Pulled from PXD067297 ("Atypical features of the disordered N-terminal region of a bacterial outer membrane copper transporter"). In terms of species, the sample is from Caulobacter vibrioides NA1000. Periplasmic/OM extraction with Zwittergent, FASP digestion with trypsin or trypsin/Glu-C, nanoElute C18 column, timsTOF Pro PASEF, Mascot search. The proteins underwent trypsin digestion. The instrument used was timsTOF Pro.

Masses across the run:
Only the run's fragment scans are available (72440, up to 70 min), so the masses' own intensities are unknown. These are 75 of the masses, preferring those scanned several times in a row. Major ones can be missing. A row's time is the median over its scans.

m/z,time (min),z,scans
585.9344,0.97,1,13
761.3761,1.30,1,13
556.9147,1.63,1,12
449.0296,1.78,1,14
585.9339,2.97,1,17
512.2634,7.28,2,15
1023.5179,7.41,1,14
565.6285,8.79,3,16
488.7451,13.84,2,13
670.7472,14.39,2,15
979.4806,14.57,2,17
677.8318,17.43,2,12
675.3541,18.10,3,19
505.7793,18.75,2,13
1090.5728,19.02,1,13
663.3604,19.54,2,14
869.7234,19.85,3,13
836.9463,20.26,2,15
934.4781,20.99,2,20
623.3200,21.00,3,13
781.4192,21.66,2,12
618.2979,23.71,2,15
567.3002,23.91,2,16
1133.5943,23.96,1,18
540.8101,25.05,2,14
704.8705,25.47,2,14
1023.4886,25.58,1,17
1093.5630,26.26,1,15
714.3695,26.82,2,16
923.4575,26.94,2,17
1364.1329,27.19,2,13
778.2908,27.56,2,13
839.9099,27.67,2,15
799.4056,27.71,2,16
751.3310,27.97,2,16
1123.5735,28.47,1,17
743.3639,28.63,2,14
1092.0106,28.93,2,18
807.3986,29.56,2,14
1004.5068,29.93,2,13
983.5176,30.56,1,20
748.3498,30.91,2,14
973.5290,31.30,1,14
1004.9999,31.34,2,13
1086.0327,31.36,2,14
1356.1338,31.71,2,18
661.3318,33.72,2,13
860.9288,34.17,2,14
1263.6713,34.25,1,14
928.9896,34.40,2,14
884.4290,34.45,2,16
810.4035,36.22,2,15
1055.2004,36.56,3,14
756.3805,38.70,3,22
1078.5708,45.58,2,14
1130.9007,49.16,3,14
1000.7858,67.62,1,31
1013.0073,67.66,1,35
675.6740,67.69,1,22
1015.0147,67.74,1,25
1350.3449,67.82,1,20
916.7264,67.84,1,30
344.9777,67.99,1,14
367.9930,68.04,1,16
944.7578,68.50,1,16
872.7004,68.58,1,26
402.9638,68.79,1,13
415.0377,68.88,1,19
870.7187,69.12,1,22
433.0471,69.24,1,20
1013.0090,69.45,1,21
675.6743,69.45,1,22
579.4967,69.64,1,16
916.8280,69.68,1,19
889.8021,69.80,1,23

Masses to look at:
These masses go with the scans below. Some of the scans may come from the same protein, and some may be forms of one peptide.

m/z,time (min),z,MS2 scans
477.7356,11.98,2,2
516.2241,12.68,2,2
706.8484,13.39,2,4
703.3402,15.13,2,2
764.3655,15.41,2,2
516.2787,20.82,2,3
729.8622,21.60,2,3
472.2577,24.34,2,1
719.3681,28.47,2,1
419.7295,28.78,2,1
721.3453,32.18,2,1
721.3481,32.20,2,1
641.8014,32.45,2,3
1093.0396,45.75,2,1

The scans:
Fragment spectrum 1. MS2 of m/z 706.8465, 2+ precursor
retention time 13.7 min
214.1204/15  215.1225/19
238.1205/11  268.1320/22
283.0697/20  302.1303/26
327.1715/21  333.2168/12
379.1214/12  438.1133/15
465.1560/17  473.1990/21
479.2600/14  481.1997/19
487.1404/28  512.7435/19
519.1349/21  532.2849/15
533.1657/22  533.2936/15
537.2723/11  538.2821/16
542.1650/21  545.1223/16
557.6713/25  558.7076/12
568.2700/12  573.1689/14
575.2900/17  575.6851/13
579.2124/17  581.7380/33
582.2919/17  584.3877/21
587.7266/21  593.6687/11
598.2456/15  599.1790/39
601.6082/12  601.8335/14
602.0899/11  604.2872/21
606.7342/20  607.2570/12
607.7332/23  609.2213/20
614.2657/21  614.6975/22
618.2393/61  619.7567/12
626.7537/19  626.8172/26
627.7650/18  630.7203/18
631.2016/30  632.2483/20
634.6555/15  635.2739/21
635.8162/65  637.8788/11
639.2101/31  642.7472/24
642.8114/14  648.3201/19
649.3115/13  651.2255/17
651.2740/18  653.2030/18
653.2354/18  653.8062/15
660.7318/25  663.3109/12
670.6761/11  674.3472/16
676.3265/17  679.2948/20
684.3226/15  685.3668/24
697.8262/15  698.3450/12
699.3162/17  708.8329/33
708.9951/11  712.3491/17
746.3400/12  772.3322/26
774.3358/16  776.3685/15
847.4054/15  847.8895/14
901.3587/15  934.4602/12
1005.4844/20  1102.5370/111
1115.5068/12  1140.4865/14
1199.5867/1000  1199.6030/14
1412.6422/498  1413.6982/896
Interpreted peaks: 1199.5867 y12, 1102.5370 y11, 635.8162 y13++, 626.8172 y13-H2O++, 1005.4844 y10, 648.3201 y6, 214.1204 b3, 533.2936 y5, 776.3685 y7, 847.4054 y8, 479.2600 b6, 333.2168 y3, 934.4602 y9, 698.3450 parent-NH3++
Rank 1: AAAPPASAQDAEVSK (0.90)
Protein: TonB-dependent receptor (CCNA_00214, A0A0H3C421)

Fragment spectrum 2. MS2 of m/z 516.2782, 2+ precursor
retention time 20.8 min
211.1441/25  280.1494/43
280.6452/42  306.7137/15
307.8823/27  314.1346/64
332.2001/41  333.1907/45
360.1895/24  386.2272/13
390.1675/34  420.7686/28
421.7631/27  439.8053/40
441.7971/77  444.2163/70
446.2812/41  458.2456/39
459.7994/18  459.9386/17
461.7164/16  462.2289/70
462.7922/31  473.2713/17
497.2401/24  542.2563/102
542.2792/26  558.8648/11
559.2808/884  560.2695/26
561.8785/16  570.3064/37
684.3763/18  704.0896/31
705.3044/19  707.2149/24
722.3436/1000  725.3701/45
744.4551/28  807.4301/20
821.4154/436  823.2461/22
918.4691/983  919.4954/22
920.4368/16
Interpreted peaks: 722.3436 y6, 918.4691 y8, 559.2808 y5, 821.4154 y7, 542.2563 y5-NH3, 444.2163 y4-H2O, 462.2289 y4, 314.1346 internal PES, 333.1907 y3, 280.1494 y5++, 390.1675 internal YPE, 211.1441 b2, 360.1895 internal PVY, 473.2713 b4
Rank 1: IPVYPESAR (0.99)
Protein: TonB-dependent receptor (CCNA_00214, A0A0H3C421)

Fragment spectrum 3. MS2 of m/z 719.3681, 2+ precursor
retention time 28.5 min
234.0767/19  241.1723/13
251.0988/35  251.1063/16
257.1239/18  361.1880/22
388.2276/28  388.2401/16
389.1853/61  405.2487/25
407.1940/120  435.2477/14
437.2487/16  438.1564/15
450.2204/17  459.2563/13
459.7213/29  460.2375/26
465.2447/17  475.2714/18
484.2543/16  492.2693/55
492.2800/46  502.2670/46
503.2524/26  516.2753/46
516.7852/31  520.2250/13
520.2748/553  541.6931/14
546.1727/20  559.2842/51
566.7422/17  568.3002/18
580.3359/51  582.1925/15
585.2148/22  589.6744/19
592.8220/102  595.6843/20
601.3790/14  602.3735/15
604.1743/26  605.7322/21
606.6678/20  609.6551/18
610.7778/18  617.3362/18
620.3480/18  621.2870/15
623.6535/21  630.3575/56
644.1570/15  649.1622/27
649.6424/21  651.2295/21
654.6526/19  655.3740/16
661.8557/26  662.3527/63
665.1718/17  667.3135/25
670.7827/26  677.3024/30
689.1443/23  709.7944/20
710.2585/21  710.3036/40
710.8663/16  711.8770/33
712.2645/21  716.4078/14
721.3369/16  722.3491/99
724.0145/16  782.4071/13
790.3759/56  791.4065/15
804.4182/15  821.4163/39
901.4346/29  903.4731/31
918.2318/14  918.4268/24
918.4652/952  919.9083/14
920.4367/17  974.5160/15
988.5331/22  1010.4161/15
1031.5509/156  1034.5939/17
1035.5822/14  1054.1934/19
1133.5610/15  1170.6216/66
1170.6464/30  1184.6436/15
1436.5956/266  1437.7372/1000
Compared with scan 2, this peptide measures about 406.18 Da heavier. The peaks in common include that scan's y5, y6, y7 and y8. Shifted by that mass: scan 2's b2 to 617.3362 (b5 here).
Interpreted peaks: 1437.7372 parent, 918.4652 y8, 520.2748 b4, 1031.5509 y9, 407.1940 b3, 722.3491 y6, 389.1853 b3-H2O, 559.2842 y5, 580.3359 y10++, 492.2800 a4, 502.2670 b4-H2O, 516.2753 y9++, 821.4163 y7, 901.4346 y8-NH3, 661.8557 y11++, 503.2524 b4-NH3, 405.2487 internal YKI, 617.3362 b5, 710.8663 parent-NH3++, 251.1063 a2, 716.4078 b6
Rank 1: DYKIPVYPESAR (0.99)
Protein: TonB-dependent receptor (CCNA_00214, A0A0H3C421)

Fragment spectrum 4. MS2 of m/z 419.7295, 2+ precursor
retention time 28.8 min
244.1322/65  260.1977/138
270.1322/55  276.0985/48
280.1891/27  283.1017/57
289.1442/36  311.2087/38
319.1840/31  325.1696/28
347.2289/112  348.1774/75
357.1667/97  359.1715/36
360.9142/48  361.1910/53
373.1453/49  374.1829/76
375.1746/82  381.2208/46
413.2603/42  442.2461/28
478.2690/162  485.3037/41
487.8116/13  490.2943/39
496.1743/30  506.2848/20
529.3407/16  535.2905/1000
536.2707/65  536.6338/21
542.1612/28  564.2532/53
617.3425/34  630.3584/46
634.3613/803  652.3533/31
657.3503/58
Interpreted peaks: 535.2905 y5, 634.3613 y6, 478.2690 y4, 260.1977 y2, 347.2289 y3, 361.1910 b4
Rank 1: GFVGMSIK (0.99)
Protein: TonB-dependent receptor (CCNA_00214, A0A0H3C421)

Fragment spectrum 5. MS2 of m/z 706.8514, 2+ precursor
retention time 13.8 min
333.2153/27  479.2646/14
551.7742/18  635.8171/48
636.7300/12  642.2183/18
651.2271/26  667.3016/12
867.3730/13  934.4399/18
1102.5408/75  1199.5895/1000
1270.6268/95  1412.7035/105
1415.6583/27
Same precursor as scan 1 and at about the same time. The peaks in common include scan 1's b6, y3, y9, y11, y12 and y13++.
Interpreted peaks: 1199.5895 y12, 1412.7035 parent, 1270.6268 y13, 1102.5408 y11, 635.8171 y13++, 333.2153 y3, 934.4399 y9, 551.7742 y11++, 479.2646 b6
Rank 1: AAAPPASAQDAEVSK (0.90)
Protein: TonB-dependent receptor (CCNA_00214, A0A0H3C421)

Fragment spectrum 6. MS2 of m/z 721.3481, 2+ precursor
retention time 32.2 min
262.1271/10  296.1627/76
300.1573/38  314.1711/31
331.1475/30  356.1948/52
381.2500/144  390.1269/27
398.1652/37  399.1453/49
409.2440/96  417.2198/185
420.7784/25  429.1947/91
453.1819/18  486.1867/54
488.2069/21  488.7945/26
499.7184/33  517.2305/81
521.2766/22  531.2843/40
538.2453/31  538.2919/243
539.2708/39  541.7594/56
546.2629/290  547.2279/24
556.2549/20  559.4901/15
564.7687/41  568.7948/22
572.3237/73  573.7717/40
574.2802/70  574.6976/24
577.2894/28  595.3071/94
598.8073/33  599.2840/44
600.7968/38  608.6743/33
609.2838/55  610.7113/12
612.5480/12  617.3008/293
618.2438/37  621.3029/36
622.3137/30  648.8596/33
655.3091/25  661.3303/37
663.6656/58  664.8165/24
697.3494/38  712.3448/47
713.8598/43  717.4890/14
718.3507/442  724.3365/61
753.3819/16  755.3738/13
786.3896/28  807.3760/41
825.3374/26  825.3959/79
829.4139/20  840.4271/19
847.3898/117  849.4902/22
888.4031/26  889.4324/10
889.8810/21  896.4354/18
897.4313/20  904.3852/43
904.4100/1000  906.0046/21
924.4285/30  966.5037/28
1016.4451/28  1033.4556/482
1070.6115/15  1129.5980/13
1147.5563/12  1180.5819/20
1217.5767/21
Interpreted peaks: 904.4100 y10, 1033.4556 y11, 718.3507 y8, 617.3008 y7, 546.2629 y6, 538.2919 b5, 417.2198 y5, 381.2500 a4, 847.3898 y9, 409.2440 b4, 595.3071 b6, 429.1947 internal LEGE, 517.2305 y11++, 825.3959 b8, 296.1627 b3, 712.3448 parent-H2O++, 599.2840 y7-H2O, 564.7687 y12-H2O++, 573.7717 y12++, 300.1573 internal LEG, 314.1711 internal ALE, 1217.5767 y13, 897.4313 b9 13C, 896.4354 b9
Rank 1: (pyro)-QLALEGETAEGGAGR (0.99)
Protein: TonB-dependent receptor (CCNA_00214, A0A0H3C421)

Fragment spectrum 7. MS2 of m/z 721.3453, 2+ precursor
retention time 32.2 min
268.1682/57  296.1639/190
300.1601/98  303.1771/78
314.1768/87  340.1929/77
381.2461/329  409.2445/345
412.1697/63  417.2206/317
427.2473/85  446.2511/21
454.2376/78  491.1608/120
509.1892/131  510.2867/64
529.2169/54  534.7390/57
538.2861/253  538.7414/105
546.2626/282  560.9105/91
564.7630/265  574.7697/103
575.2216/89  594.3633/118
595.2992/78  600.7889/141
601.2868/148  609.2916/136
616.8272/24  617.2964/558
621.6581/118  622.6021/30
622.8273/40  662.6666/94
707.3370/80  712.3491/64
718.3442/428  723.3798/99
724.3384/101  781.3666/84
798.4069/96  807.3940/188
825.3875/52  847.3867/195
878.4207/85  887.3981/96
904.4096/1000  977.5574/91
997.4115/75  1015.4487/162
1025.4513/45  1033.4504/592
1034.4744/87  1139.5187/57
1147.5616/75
Same precursor as scan 6 and at about the same time. The peaks in common include that scan's b8, y5, y6, y7, y8, y9, y10 and y11.
Interpreted peaks: 904.4096 y10, 1033.4504 y11, 617.2964 y7, 718.3442 y8, 409.2445 b4, 381.2461 a4, 417.2206 y5, 546.2626 y6, 564.7630 y12-H2O++, 538.2861 b5, 847.3867 y9, 296.1639 b3, 807.3940 b8-H2O, 1015.4487 y11-H2O, 609.2916 y13++, 724.3384 b7, 878.4207 b9-H2O, 303.1771 y3, 595.2992 b6, 712.3491 parent-H2O++, 268.1682 a3, 1139.5187 b12, 825.3875 b8
Rank 1: (pyro)-QLALEGETAEGGAGR (0.99)
Protein: TonB-dependent receptor (CCNA_00214, A0A0H3C421)

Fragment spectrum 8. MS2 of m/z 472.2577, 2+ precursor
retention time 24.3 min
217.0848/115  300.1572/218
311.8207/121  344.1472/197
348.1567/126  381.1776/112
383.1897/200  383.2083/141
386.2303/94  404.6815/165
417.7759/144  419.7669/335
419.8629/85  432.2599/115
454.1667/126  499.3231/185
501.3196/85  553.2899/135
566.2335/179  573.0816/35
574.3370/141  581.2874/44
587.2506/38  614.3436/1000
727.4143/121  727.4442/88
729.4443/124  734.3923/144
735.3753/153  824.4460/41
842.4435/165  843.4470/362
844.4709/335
Interpreted peaks: 614.3436 y6, 300.1572 internal DLA, 344.1472 internal DLD, 499.3231 y5, 217.0848 b2, 727.4442 y7, 824.4460 y8-H2O
Rank 1: TDLDLAAPK (0.90)
Protein: TonB-dependent receptor (CCNA_00214, A0A0H3C421)

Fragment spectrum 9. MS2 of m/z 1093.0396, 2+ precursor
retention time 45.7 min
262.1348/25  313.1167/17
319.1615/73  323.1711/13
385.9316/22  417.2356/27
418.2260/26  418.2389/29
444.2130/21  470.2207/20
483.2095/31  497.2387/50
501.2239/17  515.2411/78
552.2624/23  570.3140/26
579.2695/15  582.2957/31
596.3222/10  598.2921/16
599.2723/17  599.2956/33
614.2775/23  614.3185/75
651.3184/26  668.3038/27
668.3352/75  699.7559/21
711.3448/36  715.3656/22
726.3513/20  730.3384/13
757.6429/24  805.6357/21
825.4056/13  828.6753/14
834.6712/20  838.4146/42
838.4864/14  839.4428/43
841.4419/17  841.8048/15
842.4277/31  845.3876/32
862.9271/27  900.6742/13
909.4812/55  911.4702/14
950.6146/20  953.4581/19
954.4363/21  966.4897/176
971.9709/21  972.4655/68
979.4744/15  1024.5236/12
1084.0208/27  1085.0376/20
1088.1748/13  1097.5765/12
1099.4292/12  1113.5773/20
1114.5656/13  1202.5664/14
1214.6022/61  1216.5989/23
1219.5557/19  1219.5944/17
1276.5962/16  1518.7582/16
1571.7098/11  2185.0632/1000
Interpreted peaks: 2185.0632 parent, 966.4897 y10, 515.2411 b5, 668.3352 y6, 614.3185 b6, 319.1615 y3, 1214.6022 y12, 909.4812 y9, 497.2387 b5-H2O, 838.4146 y8, 711.3448 b7-H2O, 599.2956 y12-NH3++, 842.4277 b8, 862.9271 y17-NH3++, 1084.0208 parent-H2O++, 418.2260 y4, 262.1348 y2, 444.2130 b4, 954.4363 b9-NH3, 971.9709 y19++, 1113.5773 y11, 953.4581 b9-H2O, 1219.5944 b11, 1276.5962 b12, 1202.5664 b11-NH3, 825.4056 b8-NH3
Rank 1: LENSAVDLETFGAGLSYVGDK (0.99)
Protein: TonB-dependent receptor (CCNA_00214, A0A0H3C421)

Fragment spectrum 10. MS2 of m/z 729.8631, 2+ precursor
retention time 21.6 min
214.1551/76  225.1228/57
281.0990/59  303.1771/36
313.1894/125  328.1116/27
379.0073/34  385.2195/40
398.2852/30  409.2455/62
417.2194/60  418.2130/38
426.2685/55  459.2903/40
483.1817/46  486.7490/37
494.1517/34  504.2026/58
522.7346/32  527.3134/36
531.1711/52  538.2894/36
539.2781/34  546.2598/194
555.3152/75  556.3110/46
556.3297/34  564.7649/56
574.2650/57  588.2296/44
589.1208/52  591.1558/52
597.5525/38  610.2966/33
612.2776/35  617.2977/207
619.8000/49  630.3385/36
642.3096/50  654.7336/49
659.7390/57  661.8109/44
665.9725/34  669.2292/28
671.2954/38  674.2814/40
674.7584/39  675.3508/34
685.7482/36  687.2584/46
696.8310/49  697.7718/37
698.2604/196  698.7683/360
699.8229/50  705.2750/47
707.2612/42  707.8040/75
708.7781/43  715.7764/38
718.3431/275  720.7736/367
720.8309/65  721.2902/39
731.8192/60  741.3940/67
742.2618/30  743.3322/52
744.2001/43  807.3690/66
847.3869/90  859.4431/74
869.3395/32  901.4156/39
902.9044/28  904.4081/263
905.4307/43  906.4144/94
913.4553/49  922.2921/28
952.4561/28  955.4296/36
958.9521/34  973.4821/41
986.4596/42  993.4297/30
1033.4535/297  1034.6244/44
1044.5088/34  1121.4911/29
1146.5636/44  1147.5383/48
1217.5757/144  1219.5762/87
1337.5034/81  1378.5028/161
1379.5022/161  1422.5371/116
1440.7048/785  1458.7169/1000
Relative to scan 6, this peptide measures about 17.03 Da heavier. The peaks in common include scan 6's y5, y6, y7, y8, y9, y10, y11 and y13. Moved by the same mass: scan 6's b3 to 313.1894, b4 to 426.2685, b5 to 555.3152, b9 to 913.4553.
Interpreted peaks: 1458.7169 parent, 1033.4535 y11, 718.3431 y8, 904.4081 y10, 617.2977 y7, 546.2598 y6, 1217.5757 y13, 313.1894 b3, 847.3869 y9, 214.1551 a2, 555.3152 b5, 409.2455 b4-NH3, 417.2194 y5, 225.1228 b2-NH3, 564.7649 y12-H2O++, 426.2685 b4, 913.4553 b9, 538.2894 b5-NH3, 303.1771 y3, 527.3134 a5
Rank 1: QLALEGETAEGGAGR (0.99)
Protein: TonB-dependent receptor (CCNA_00214, A0A0H3C421)

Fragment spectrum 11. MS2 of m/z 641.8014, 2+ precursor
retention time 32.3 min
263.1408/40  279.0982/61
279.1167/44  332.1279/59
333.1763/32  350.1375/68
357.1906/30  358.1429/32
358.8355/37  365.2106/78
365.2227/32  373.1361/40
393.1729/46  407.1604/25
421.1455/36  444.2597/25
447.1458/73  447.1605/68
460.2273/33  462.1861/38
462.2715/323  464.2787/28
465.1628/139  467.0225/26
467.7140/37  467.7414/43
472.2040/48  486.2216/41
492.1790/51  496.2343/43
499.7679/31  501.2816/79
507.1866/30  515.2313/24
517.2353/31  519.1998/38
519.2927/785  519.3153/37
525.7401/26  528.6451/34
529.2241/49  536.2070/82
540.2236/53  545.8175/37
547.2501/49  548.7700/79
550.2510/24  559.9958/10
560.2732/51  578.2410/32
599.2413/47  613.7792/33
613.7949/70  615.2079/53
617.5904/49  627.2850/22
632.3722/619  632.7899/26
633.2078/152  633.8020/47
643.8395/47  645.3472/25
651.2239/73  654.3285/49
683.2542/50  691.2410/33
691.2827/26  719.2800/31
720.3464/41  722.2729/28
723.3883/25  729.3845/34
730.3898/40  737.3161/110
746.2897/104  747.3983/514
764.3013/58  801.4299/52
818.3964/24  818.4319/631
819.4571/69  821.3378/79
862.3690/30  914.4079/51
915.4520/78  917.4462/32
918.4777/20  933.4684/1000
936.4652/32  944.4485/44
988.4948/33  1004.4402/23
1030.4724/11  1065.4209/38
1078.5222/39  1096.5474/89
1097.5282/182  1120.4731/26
Interpreted peaks: 933.4684 y9, 519.2927 y5, 818.4319 y8, 632.3722 y6, 747.3983 y7, 462.2715 y4, 633.2078 b6-H2O, 465.1628 b4, 746.2897 b7-H2O, 1096.5474 y10, 536.2070 b5, 548.7700 y10++, 821.3378 b8, 915.4520 y9-H2O, 447.1458 b4-H2O, 651.2239 b6, 350.1375 b3, 279.0982 internal YD, 332.1279 b3-H2O, 764.3013 b7, 801.4299 y8-NH3, 730.3898 y7-NH3, 1078.5222 y10-H2O, 729.3845 y7-H2O, 365.2227 y3, 632.7899 parent-H2O++, 444.2597 y4-H2O
Rank 1: GEYDADLGPFAK (0.99)
Protein: TonB-dependent receptor (CCNA_00214, A0A0H3C421)

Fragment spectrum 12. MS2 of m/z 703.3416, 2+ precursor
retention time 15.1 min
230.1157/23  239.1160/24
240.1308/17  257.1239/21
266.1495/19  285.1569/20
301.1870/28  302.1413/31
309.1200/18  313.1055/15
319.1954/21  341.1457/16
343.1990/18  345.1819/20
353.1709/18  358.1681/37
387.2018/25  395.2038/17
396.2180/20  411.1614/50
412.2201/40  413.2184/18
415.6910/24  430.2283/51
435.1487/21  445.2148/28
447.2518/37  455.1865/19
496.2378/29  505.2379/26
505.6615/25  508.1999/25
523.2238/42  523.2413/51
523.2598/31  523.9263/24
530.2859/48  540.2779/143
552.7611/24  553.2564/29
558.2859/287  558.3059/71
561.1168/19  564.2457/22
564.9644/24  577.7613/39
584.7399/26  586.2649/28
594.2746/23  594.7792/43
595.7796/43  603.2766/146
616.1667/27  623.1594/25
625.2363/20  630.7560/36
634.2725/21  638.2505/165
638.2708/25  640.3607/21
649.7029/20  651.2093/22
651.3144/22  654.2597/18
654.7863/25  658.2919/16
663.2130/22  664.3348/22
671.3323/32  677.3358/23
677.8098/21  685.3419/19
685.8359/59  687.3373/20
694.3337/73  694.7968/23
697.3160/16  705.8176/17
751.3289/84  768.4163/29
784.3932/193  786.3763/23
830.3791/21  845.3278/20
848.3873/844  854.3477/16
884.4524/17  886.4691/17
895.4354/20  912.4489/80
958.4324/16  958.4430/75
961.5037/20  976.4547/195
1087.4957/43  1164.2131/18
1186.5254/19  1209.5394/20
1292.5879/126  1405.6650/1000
Interpreted peaks: 1405.6650 parent, 848.3873 y8, 558.2859 b5, 976.4547 y9, 784.3932 y8-CH4SO, 638.2505 y6, 603.2766 y11++, 540.2779 b5-H2O, 1292.5879 y12, 751.3289 y7, 912.4489 y9-CH4SO, 958.4430 y9-H2O, 694.3337 parent-H2O++, 430.2283 b4, 530.2859 a5, 594.7792 y11-NH3++, 1087.4957 b10, 523.2238 y5, 412.2201 b4-H2O, 358.1681 internal TQQ, 671.3323 parent-CH4SO++, 302.1413 y3-NH3, 768.4163 b7, 638.2708 y12-NH3++, 415.6910 y8-H2O++, 552.7611 y10++, 594.2746 y11-H2O++, 257.1239 internal QQ, 830.3791 y8-H2O, 687.3373 y7-CH4SO
Rank 1: ISTQQPIDGM(ox)SGR (0.99)
Protein: TonB-dependent receptor (CCNA_00214, A0A0H3C421)

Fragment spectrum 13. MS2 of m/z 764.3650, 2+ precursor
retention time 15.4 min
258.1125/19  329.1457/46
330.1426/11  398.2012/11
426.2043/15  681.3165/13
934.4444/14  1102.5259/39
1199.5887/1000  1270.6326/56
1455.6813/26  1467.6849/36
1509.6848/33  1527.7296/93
Compared with scan 5, the neutral mass is about 115.03 Da heavier. Shared peaks include that scan's y9, y11, y12 and y13.
Interpreted peaks: 1199.5887 y12, 1527.7296 parent, 1270.6326 y13, 329.1457 b4, 1102.5259 y11, 258.1125 b3, 426.2043 b5, 934.4444 y9, 681.3165 b8, 398.2012 a5
Rank 1: DAAAPPASAQDAEVSK (0.90)
Protein: TonB-dependent receptor (CCNA_00214, A0A0H3C421)

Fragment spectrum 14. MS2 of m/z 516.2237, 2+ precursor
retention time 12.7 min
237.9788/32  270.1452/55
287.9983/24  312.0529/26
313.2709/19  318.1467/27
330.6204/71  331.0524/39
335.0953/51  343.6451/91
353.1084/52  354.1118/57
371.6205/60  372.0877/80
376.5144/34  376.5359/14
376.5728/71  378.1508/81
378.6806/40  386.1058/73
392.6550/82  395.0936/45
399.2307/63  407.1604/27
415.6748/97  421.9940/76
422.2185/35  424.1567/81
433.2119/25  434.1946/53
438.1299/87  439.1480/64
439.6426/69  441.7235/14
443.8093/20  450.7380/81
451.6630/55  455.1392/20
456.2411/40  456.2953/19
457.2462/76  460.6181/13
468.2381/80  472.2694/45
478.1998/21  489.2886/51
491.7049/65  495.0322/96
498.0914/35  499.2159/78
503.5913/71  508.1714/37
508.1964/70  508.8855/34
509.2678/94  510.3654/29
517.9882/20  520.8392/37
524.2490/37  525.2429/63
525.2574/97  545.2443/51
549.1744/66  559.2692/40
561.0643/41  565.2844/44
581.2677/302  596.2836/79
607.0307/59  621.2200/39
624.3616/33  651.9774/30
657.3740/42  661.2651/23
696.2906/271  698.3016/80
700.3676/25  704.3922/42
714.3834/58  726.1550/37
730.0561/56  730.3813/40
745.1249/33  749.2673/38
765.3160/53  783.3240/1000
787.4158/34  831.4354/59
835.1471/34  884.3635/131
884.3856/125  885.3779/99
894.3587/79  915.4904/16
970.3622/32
Interpreted peaks: 783.3240 y7, 581.2677 y5, 696.2906 y6, 884.3635 y8, 508.1964 b5, 765.3160 y7-H2O, 524.2490 y4, 318.1467 b3-H2O
Rank 1: FTSDGYEGR (0.99)
Protein: TonB-dependent receptor (CCNA_00214, A0A0H3C421)

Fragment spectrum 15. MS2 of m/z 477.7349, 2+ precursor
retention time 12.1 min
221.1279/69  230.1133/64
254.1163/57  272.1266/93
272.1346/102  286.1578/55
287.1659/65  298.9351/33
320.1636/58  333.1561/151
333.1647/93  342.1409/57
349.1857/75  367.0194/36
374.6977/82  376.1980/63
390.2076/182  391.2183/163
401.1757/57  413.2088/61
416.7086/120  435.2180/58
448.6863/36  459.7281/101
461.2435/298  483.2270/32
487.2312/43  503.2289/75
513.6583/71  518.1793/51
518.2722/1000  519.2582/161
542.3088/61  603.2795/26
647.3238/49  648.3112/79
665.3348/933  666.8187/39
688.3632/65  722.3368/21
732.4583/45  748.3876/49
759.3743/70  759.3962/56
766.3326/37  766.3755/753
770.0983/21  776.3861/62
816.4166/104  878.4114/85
Interpreted peaks: 518.2722 y6, 665.3348 y7, 766.3755 y8, 461.2435 y5, 390.2076 y4, 333.1561 internal FGAG, 272.1266 b3-H2O, 648.3112 y7-NH3, 647.3238 y7-H2O
Rank 1: STTFGAGASR (0.99)
Protein: TonB-dependent receptor (CCNA_00214, A0A0H3C421)

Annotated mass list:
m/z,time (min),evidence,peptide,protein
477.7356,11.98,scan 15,STTFGAGASR,TonB-dependent receptor (A0A0H3C421)
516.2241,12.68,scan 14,FTSDGYEGR,TonB-dependent receptor (A0A0H3C421)
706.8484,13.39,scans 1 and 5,AAAPPASAQDAEVSK,TonB-dependent receptor (A0A0H3C421)
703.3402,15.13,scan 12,ISTQQPIDGM(ox)SGR,TonB-dependent receptor (A0A0H3C421)
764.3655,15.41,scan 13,DAAAPPASAQDAEVSK,TonB-dependent receptor (A0A0H3C421)
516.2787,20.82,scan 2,IPVYPESAR,TonB-dependent receptor (A0A0H3C421)
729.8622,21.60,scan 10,QLALEGETAEGGAGR,TonB-dependent receptor (A0A0H3C421)
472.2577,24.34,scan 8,TDLDLAAPK,TonB-dependent receptor (A0A0H3C421)
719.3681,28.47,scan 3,DYKIPVYPESAR,TonB-dependent receptor (A0A0H3C421)
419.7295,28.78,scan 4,GFVGMSIK,TonB-dependent receptor (A0A0H3C421)
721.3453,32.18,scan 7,(pyro)-QLALEGETAEGGAGR,TonB-dependent receptor (A0A0H3C421)
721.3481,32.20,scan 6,(pyro)-QLALEGETAEGGAGR,TonB-dependent receptor (A0A0H3C421)
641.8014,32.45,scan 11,GEYDADLGPFAK,TonB-dependent receptor (A0A0H3C421)
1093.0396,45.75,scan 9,LENSAVDLETFGAGLSYVGDK,TonB-dependent receptor (A0A0H3C421)

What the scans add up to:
- Scans 1, 2, 3, 4, 5, 6, 7, 8, 9, 10, 11, 12, 13, 14 and 15: 12 peptides of TonB-dependent receptor (CCNA_00214, A0A0H3C421). These scans cover residues 25-40, 65-73, 87-96, 165-177, 215-270, 312-323 and 347-355 of its 681 residues.